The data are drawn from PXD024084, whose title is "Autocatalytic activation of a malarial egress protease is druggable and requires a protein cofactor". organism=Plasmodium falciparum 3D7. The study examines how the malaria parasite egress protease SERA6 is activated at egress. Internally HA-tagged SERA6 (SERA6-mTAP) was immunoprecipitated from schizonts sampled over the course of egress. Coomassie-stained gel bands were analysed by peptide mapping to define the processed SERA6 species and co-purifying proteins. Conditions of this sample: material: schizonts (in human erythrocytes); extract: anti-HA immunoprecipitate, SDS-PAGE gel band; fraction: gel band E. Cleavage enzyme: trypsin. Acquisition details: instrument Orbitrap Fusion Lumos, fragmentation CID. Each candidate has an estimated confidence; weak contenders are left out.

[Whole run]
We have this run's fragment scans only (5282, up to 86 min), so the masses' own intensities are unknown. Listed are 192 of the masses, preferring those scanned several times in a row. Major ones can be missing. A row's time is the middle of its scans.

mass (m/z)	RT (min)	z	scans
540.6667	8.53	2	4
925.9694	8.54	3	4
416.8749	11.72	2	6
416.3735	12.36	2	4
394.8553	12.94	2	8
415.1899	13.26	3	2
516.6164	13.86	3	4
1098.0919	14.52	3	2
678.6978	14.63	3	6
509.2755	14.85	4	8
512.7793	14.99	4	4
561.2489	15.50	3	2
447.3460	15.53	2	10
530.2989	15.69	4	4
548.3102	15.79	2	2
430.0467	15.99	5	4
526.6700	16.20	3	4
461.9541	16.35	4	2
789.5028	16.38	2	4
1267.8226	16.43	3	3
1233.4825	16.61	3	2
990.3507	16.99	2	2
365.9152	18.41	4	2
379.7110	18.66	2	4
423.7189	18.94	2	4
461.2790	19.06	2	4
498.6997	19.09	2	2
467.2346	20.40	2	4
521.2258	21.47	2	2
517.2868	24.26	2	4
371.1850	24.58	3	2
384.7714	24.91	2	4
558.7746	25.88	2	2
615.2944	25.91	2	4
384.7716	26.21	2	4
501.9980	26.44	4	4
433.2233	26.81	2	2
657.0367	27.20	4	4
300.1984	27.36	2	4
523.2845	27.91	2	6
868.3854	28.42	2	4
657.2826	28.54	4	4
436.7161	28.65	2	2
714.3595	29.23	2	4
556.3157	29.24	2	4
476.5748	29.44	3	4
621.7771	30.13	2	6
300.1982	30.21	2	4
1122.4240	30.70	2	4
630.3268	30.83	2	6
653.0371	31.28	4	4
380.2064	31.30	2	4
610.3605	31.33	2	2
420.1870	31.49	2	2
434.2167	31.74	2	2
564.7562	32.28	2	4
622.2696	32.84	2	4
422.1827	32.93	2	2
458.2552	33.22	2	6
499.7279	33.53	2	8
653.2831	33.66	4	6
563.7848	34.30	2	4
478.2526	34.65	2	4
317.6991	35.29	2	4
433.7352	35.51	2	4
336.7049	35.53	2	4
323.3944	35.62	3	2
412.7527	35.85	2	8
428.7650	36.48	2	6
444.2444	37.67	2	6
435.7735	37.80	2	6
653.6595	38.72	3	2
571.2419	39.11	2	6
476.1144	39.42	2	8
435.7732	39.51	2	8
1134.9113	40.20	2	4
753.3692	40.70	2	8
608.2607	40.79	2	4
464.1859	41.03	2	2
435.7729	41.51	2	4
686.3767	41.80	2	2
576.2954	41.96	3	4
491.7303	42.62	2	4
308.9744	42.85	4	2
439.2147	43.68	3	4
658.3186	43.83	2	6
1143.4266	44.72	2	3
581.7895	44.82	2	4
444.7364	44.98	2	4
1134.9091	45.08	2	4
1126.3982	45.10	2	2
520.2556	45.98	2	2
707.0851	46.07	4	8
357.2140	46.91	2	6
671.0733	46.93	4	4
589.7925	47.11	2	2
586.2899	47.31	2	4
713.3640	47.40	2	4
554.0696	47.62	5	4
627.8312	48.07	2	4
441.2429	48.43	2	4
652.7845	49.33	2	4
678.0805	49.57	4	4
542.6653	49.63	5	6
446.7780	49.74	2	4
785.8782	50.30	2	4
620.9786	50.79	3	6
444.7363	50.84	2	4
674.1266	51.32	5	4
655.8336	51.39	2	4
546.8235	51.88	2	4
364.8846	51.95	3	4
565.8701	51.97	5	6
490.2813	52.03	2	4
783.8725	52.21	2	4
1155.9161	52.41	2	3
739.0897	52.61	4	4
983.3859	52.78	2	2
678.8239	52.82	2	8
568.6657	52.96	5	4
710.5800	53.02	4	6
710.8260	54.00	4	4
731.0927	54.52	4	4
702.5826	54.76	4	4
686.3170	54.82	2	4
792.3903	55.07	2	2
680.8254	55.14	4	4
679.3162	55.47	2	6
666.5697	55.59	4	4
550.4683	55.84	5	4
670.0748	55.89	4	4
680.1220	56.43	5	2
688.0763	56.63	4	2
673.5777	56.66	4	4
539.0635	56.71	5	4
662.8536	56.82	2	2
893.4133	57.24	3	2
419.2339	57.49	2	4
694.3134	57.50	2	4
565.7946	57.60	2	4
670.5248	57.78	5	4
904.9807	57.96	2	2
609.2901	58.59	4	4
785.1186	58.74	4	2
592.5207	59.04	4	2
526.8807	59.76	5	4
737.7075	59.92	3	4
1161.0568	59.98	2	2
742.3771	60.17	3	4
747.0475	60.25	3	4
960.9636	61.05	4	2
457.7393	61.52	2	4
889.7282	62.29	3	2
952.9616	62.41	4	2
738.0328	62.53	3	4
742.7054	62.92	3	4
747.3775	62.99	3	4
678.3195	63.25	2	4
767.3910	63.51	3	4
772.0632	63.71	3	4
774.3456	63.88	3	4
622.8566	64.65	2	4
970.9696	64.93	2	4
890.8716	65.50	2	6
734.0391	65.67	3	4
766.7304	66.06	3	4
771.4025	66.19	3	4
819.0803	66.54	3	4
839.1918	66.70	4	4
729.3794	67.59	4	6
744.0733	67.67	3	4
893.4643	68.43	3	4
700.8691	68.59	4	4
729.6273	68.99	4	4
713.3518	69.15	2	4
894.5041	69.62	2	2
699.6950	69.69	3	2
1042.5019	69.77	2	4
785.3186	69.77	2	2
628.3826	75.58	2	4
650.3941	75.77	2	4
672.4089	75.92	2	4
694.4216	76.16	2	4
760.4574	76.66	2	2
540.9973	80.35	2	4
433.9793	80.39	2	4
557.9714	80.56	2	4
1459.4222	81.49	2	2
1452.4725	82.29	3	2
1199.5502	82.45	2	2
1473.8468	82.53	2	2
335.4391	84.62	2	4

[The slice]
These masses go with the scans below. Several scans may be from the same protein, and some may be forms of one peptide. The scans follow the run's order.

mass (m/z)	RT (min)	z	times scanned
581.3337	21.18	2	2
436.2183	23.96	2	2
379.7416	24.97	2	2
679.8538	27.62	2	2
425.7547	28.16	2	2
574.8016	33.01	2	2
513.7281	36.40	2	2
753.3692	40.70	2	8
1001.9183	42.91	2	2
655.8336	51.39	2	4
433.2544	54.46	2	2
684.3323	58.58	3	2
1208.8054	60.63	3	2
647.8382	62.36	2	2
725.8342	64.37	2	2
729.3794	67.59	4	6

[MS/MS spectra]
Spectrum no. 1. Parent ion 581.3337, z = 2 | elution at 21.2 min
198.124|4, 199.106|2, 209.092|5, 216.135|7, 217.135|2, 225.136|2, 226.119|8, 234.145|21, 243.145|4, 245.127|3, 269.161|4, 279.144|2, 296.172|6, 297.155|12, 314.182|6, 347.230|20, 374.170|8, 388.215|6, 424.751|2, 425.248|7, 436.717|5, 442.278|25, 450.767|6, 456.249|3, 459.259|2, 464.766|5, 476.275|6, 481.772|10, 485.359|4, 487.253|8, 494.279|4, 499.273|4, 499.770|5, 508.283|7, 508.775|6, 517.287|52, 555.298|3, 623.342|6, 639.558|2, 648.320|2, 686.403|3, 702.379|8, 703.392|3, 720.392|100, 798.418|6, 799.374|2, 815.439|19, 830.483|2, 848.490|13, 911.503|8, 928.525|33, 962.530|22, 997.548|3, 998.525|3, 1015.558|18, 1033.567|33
Interpretation: KANKPFEISK
P(correct): 99%
Ion assignments: y(2) 234.145 | y(3) 347.230 | y(4) 476.275 | y(5) 623.342 | y(6) 720.392 | y(7) 848.490 | y(7)++ 424.751 | y(8) 962.530 | y(8)++ 481.772 | y(9) 1033.567 | y(9)++ 517.287 | b(3) 314.182 | b(4) 442.278 | b(6) 686.403 | b(7) 815.439 | b(8) 928.525 | b(8)++ 464.766 | b(9) 1015.558 | b(9)++ 508.283 | y(2)-H2O 216.135 | y(6)-H2O 702.379 | y(7)-H2O 830.483 | y(9)-NH3++ 508.775 | b(3)-H2O 296.172 | b(3)-NH3 297.155 | b(4)-NH3 425.248 | b(7)-NH3 798.418 | b(8)-NH3 911.503 | b(8)-NH3++ 456.249 | b(9)-H2O 997.548 | b(9)-NH3 998.525 | b(9)-H2O++ 499.273 | b(9)-NH3++ 499.770 | internal PF-CO 217.135 | internal NK 243.145 | internal PF 245.127 | internal PFE 374.170 | internal PFEI 487.253

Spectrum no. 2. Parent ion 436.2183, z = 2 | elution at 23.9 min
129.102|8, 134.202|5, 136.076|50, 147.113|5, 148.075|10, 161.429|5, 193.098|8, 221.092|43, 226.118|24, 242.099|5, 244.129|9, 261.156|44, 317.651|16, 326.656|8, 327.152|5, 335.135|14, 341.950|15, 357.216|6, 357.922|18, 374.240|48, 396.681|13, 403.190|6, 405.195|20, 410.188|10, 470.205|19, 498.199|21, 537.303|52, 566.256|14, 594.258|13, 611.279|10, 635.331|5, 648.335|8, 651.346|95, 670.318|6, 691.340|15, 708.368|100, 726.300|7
Interpretation: YGNYINK
P(correct): 99%
Ion assignments: y(1) 147.113 | y(2) 261.156 | y(3) 374.240 | y(4) 537.303 | y(5) 651.346 | y(6) 708.368 | b(2) 221.092 | b(3) 335.135 | b(4) 498.199 | b(5) 611.279 | y(1)-H2O 129.102 | y(2)-NH3 244.129 | y(3)-NH3 357.216 | y(6)-NH3 691.340 | b(5)-NH3 594.258 | a(2) 193.098 | a(4) 470.205 | imm. Y 136.076

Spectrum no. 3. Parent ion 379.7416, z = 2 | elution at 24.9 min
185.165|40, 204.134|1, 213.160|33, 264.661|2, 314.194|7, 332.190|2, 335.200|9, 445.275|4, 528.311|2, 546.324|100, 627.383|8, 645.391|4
Interpretation: IVTLQGK
P(correct): 99%
Ion assignments: y(2) 204.134 | y(3) 332.190 | y(4) 445.275 | y(5) 546.324 | y(6) 645.391 | b(2) 213.160 | y(5)-H2O 528.311 | y(5)-H2O++ 264.661 | y(6)-H2O 627.383 | y(6)-H2O++ 314.194 | a(2) 185.165

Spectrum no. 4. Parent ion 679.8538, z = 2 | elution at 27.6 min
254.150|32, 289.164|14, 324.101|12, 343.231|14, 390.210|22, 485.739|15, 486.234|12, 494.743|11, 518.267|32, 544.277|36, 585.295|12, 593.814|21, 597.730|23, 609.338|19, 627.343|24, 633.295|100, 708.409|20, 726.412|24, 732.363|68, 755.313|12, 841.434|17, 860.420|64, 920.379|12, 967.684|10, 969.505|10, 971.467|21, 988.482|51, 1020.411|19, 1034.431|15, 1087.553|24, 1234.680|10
Interpretation: ATVVQQVDQTNR
P(correct): 99%
Ion assignments: y(2) 289.164 | y(3) 390.210 | y(4) 518.267 | y(5) 633.295 | y(6) 732.363 | y(7) 860.420 | y(8) 988.482 | y(8)++ 494.743 | y(9) 1087.553 | y(9)++ 544.277 | y(10)++ 593.814 | b(6) 627.343 | b(7) 726.412 | b(8) 841.434 | b(9) 969.505 | y(8)-NH3 971.467 | y(8)-H2O++ 485.739 | y(8)-NH3++ 486.234 | y(10)-NH3++ 585.295 | b(3)-H2O 254.150 | b(6)-H2O 609.338 | b(7)-H2O 708.409

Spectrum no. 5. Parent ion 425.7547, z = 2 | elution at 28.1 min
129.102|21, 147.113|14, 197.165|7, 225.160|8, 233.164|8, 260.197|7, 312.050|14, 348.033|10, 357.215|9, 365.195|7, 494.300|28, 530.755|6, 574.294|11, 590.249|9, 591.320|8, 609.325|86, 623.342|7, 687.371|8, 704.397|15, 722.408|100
Interpretation: KLDAYLK
P(correct): 80%
Ion assignments: y(1) 147.113 | y(2) 260.197 | y(4) 494.300 | y(5) 609.325 | y(6) 722.408 | b(3) 357.215 | b(5) 591.320 | b(6) 704.397 | y(1)-H2O 129.102 | b(2)-NH3 225.160 | b(5)-NH3 574.294 | b(6)-NH3 687.371

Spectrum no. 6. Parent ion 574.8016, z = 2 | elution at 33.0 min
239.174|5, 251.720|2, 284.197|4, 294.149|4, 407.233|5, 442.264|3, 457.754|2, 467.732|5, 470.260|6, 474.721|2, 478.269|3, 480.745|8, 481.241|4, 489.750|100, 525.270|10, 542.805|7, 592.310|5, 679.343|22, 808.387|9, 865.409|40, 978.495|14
Interpretation: VALGESNALM(+15.99)K
P(correct): 99%
Ion assignments: y(2) 294.149 | y(3) 407.233 | y(4) 478.269 | y(5) 592.310 | y(6) 679.343 | y(7) 808.387 | y(8) 865.409 | y(9) 978.495 | y(9)++ 489.750 | y(10)++ 525.270 | b(3) 284.197 | b(5) 470.260 | y(9)-CH4SO++ 457.754 | y(9)-H2O++ 480.745 | y(9)-NH3++ 481.241 | a(5) 442.264 | precursor-CH4SO++ 542.805

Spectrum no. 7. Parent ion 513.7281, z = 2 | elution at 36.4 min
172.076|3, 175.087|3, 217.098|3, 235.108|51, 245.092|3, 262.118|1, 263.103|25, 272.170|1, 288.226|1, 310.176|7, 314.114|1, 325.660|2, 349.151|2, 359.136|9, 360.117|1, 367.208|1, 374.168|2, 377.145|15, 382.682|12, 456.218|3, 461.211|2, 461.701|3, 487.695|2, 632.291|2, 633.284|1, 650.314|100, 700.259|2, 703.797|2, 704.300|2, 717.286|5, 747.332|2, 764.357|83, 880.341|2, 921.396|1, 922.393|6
Interpretation: DFNPNEYK
P(correct): 99%
Ion assignments: y(2) 310.176 | y(5) 650.314 | y(5)++ 325.660 | y(6) 764.357 | y(6)++ 382.682 | y(7)++ 456.218 | b(2) 263.103 | b(3) 377.145 | b(6) 717.286 | b(7) 880.341 | y(5)-NH3 633.284 | y(6)-NH3 747.332 | y(6)-NH3++ 374.168 | b(2)-H2O 245.092 | b(3)-H2O 359.136 | b(3)-NH3 360.117 | b(6)-NH3 700.259 | a(2) 235.108 | a(3) 349.151 | internal FN 262.118

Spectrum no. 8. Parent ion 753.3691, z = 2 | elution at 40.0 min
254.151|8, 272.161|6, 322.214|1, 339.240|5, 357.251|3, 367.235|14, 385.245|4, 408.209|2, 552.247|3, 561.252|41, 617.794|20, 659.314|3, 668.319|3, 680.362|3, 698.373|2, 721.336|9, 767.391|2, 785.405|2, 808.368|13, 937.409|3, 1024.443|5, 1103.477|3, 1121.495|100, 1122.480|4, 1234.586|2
Interpretation: GLTLPSESPSESSSK
P(correct): 99%
Ion assignments: y(4) 408.209 | y(7) 721.336 | y(8) 808.368 | y(9) 937.409 | y(10) 1024.443 | y(11) 1121.495 | y(11)++ 561.252 | y(12) 1234.586 | y(12)++ 617.794 | y(13)++ 668.319 | b(3) 272.161 | b(4) 385.245 | b(7) 698.373 | b(8) 785.405 | y(11)-H2O 1103.477 | y(11)-H2O++ 552.247 | y(13)-H2O++ 659.314 | b(3)-H2O 254.151 | b(4)-H2O 367.235 | b(7)-H2O 680.362 | b(8)-H2O 767.391 | a(4) 357.251

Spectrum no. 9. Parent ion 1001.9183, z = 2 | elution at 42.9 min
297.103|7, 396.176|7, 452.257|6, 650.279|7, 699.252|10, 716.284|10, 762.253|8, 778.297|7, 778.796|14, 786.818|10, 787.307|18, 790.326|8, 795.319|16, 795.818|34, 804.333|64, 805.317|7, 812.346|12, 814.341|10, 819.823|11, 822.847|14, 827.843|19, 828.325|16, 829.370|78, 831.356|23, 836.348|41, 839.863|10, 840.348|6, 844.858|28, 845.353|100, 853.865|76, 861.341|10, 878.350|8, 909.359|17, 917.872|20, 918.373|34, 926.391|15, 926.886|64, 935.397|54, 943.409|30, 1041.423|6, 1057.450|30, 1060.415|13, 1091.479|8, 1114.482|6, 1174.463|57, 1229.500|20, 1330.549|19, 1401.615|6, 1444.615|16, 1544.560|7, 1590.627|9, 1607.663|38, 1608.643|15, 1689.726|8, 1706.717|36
Interpretation: KDDENNINNGDTNYVYD
P(correct): 99%
Ion assignments: y(2) 297.103 | y(3) 396.176 | y(9) 1060.415 | y(10) 1174.463 | b(6) 716.284 | b(7) 829.370 | b(8) 943.409 | b(9) 1057.450 | b(10) 1114.482 | b(11) 1229.500 | b(12) 1330.549 | b(13) 1444.615 | b(14) 1607.663 | b(14)++ 804.333 | b(15) 1706.717 | b(15)++ 853.865 | b(16)++ 935.397 | b(6)-NH3 699.252 | b(7)-NH3 812.346 | b(8)-NH3 926.391 | b(14)-NH3 1590.627 | b(14)-H2O++ 795.319 | b(14)-NH3++ 795.818 | b(15)-H2O++ 844.858 | b(15)-NH3++ 845.353 | b(16)-NH3++ 926.886

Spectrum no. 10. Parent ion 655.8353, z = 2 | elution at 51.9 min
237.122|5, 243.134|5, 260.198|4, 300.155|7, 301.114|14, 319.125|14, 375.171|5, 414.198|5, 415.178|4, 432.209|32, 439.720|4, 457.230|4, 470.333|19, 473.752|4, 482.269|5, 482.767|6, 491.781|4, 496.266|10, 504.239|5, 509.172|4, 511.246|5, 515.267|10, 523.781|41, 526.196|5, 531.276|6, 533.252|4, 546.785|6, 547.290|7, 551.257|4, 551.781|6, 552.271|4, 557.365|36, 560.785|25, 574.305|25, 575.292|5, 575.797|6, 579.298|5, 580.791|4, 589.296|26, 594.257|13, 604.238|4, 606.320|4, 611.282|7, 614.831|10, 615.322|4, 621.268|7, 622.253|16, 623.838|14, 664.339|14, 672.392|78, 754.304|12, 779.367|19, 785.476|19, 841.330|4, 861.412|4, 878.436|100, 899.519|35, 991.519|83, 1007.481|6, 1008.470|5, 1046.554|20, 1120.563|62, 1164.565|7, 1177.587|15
Interpretation: YTM(+15.99)NLDSPLLK
P(correct): 99%
Ion assignments: y(2) 260.198 | y(4) 470.333 | y(5) 557.365 | y(6) 672.392 | y(7) 785.476 | y(8) 899.519 | y(9) 1046.554 | y(9)++ 523.781 | y(10)++ 574.305 | b(4) 526.196 | b(6) 754.304 | b(10) 1164.565 | y(9)-CH4SO++ 491.781 | y(9)-NH3++ 515.267 | b(4)-NH3 509.172 | b(5)-H2O 621.268 | b(5)-NH3 622.253 | a(2) 237.122 | precursor-CH4SO++ 623.838 | internal M(+15.99)NL 375.171

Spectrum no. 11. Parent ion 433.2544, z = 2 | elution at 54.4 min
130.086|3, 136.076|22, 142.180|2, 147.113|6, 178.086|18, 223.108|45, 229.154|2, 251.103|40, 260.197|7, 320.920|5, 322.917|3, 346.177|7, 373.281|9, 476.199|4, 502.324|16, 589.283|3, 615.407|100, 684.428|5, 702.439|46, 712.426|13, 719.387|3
Interpretation: YSLELIK
P(correct): 98%
Ion assignments: y(1) 147.113 | y(2) 260.197 | y(3) 373.281 | y(4) 502.324 | y(5) 615.407 | y(6) 702.439 | b(2) 251.103 | y(1)-NH3 130.086 | y(6)-H2O 684.428 | b(3)-H2O 346.177 | a(2) 223.108 | imm. Y 136.076

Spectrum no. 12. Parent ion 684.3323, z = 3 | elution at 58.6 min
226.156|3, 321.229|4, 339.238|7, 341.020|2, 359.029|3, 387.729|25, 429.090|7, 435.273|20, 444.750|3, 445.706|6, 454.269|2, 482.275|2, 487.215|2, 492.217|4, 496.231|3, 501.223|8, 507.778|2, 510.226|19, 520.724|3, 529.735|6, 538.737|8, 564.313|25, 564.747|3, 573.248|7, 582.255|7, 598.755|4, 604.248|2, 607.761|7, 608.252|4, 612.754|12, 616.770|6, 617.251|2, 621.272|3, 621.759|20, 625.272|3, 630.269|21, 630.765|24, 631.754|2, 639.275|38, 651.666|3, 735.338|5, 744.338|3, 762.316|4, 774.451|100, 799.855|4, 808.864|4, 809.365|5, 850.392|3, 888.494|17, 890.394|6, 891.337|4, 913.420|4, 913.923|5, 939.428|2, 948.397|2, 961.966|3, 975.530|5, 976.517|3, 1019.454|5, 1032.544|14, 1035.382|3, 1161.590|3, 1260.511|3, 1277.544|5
Interpretation: KPIDRC(+47.98)EEGSNPLEFLR
P(correct): 85%
Ion assignments: y(3) 435.273 | y(4) 564.313 | y(6) 774.451 | y(6)++ 387.729 | y(7) 888.494 | y(7)++ 444.750 | y(8) 975.530 | y(9) 1032.544 | y(10) 1161.590 | y(15)++ 913.420 | b(2) 226.156 | b(3) 339.238 | b(4) 454.269 | b(7) 890.394 | b(7)++ 445.706 | b(8) 1019.454 | b(8)++ 510.226 | b(9)++ 538.737 | b(10)++ 582.255 | b(11) 1277.544 | b(11)++ 639.275 | b(13)++ 744.338 | b(14)++ 808.864 | y(9)-H2O++ 507.778 | b(3)-H2O 321.229 | b(8)-H2O++ 501.223 | b(9)-H2O++ 529.735 | b(10)-H2O++ 573.248 | b(11)-NH3 1260.511 | b(11)-H2O++ 630.269 | b(11)-NH3++ 630.765 | b(13)-H2O++ 735.338 | b(14)-H2O++ 799.855 | internal PIDR 482.275 | b(14)++ iso1 809.365 | y(15)++ iso1 913.923

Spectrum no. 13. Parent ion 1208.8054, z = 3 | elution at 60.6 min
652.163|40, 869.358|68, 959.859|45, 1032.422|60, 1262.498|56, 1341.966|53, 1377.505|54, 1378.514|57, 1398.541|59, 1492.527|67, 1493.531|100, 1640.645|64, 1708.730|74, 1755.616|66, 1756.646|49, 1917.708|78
Interpretation: KDDENNINNGDTNYVYDFDDDDYDNNSYEK isolated at M+1
P(correct): 30%
Also possible: KDDENNINN(+0.98)GDTNYVYDFDDDDYDNNSYEK (confidence 15%)
Ion assignments (best match): y(7) 869.358 | y(8) 1032.422 | y(11) 1377.505 | y(12) 1492.527 | y(15) 1917.708 | y(11) iso1 1378.514 | y(12) iso1 1493.531

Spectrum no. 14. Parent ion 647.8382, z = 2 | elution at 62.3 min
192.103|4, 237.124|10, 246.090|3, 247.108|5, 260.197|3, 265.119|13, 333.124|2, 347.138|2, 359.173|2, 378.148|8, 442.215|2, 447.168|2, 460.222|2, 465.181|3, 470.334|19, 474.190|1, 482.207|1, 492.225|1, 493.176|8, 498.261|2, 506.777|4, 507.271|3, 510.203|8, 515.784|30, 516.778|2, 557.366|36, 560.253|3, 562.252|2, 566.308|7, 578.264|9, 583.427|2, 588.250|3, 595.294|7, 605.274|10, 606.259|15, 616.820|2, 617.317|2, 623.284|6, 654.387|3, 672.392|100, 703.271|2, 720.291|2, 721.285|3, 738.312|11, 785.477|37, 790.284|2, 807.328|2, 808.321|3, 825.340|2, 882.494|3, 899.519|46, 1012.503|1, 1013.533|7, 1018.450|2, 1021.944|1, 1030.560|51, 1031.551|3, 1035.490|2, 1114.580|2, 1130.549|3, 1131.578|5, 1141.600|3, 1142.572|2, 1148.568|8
Relative to scan 10, this peptide measures about 15.99 Da lighter. The peaks in common include scan 10's y(2), y(4), y(5), y(6), y(7) and y(8). Moved by the same mass, divided by the ion's charge: that scan's b(4) to 510.203, b(6) to 738.312, b(10) to 1148.568, y(9) to 1030.560, y(9)++ to 515.784.
Interpretation: YTMNLDSPLLK
P(correct): 99%
Ion assignments: y(2) 260.197 | y(4) 470.334 | y(5) 557.366 | y(6) 672.392 | y(7) 785.477 | y(8) 899.519 | y(9) 1030.560 | y(9)++ 515.784 | y(10)++ 566.308 | b(2) 265.119 | b(4) 510.203 | b(5) 623.284 | b(6) 738.312 | b(7) 825.340 | b(9) 1035.490 | b(10) 1148.568 | y(6)-H2O 654.387 | y(8)-NH3 882.494 | y(9)-NH3 1013.533 | y(9)-H2O++ 506.777 | y(9)-NH3++ 507.271 | y(10)-NH3 1114.580 | b(2)-H2O 247.108 | b(3)-H2O 378.148 | b(4)-NH3 493.176 | b(5)-H2O 605.274 | b(5)-NH3 606.259 | b(6)-NH3 721.285 | b(7)-H2O 807.328 | b(7)-NH3 808.321 | b(9)-NH3 1018.450 | b(10)-H2O 1130.549 | a(2) 237.124 | a(4) 482.207 | a(5) 595.294 | internal MN 246.090 | internal TMN 347.138 | internal MNL 359.173 | internal TMNL 460.222

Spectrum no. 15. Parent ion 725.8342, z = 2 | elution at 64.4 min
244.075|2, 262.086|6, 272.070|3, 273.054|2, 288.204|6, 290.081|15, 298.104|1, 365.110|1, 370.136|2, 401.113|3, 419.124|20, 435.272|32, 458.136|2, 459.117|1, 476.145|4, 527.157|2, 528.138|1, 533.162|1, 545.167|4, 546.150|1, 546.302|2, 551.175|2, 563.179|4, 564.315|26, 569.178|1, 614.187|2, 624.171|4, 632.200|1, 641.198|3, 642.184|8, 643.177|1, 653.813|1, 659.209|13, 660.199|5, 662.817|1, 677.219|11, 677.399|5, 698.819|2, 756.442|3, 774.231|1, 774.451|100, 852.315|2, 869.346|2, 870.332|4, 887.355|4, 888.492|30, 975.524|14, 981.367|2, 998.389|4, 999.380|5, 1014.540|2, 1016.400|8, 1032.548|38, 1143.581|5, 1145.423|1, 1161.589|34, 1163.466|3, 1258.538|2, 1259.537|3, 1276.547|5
Against scan 12, this peptide measures about 600.32 Da lighter. Shared peaks include that scan's y(3), y(4), y(6), y(7), y(8), y(9) and y(10). Shifted by that mass: that scan's b(7) to 290.081 (b(2) here), b(8) to 419.124 (b(3) here), b(11) to 677.219 (b(6) here).
Interpretation: C(+57.02)EEGSNPLEFLR
P(correct): 99%
Ion assignments: y(2) 288.204 | y(3) 435.272 | y(4) 564.315 | y(5) 677.399 | y(6) 774.451 | y(7) 888.492 | y(8) 975.524 | y(9) 1032.548 | y(10) 1161.589 | b(2) 290.081 | b(3) 419.124 | b(4) 476.145 | b(5) 563.179 | b(6) 677.219 | b(8) 887.355 | b(9) 1016.400 | b(10) 1163.466 | b(11) 1276.547 | y(4)-H2O 546.302 | y(6)-H2O 756.442 | y(9)-H2O 1014.540 | y(10)-H2O 1143.581 | b(2)-H2O 272.070 | b(3)-H2O 401.113 | b(4)-H2O 458.136 | b(5)-H2O 545.167 | b(6)-H2O 659.209 | b(6)-NH3 660.199 | b(8)-H2O 869.346 | b(8)-NH3 870.332 | b(9)-H2O 998.389 | b(9)-NH3 999.380 | b(11)-H2O 1258.538 | b(11)-NH3 1259.537 | a(2) 262.086

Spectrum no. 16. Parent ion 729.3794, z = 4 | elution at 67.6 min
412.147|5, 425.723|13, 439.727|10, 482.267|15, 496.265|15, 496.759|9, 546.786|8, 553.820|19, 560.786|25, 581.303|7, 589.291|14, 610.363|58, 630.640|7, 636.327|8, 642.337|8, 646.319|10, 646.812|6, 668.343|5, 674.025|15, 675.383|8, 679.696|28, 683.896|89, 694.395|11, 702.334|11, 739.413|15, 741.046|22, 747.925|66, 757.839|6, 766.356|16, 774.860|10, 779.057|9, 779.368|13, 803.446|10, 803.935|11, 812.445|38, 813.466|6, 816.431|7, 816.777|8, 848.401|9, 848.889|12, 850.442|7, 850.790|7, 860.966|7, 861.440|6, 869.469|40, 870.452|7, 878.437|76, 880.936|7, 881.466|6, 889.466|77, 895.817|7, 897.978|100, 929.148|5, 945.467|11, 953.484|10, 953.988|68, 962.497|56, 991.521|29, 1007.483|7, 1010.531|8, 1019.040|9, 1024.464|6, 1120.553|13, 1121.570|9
Interpretation: no reliable match

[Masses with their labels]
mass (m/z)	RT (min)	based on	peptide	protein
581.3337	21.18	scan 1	KANKPFEISK	SERA6
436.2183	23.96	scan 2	YGNYINK	SERA6
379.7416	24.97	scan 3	IVTLQGK	SERA6
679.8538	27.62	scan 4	ATVVQQVDQTNR	Duffy binding-like merozoite surface protein (Q8IJ52)
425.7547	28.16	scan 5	KLDAYLK (uncertain)	-
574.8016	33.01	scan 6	VALGESNALM(+15.99)K	Duffy binding-like merozoite surface protein (Q8IJ52)
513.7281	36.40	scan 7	DFNPNEYK	SERA6
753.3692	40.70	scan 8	GLTLPSESPSESSSK	SERA6
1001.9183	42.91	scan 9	KDDENNINNGDTNYVYD	SERA6
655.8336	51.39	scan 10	YTM(+15.99)NLDSPLLK	EMP1-trafficking protein (Q8IK15)
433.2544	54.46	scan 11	YSLELIK	Duffy binding-like merozoite surface protein (Q8IJ52)
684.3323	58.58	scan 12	KPIDRC(+47.98)EEGSNPLEFLR	SERA6
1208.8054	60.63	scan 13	KDDENNINNGDTNYVYDFDDDDYDNNSYEK isolated at M+1 (only a guess)	SERA6, if the peptide is right
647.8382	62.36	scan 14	YTMNLDSPLLK	EMP1-trafficking protein (Q8IK15)
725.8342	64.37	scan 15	C(+57.02)EEGSNPLEFLR	SERA6
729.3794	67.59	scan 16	unlabelled	-

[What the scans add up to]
- Scans 1, 2, 3, 7, 8, 9, 12 and 15: 8 peptides of Serine-repeat antigen protein 6 (SERA6, Q9TY96). These scans cover residues 372-379, 394-403, 462-468, 488-502, 549-565, 679-695 and 817-823 of its 1031 residues. Scan 13 may belong here too.
- Scans 4, 6 and 11: 3 peptides of Duffy binding-like merozoite surface protein (PF3D7_1035700, Q8IJ52). These scans cover residues 220-230, 495-506 and 545-551 of its 697 residues.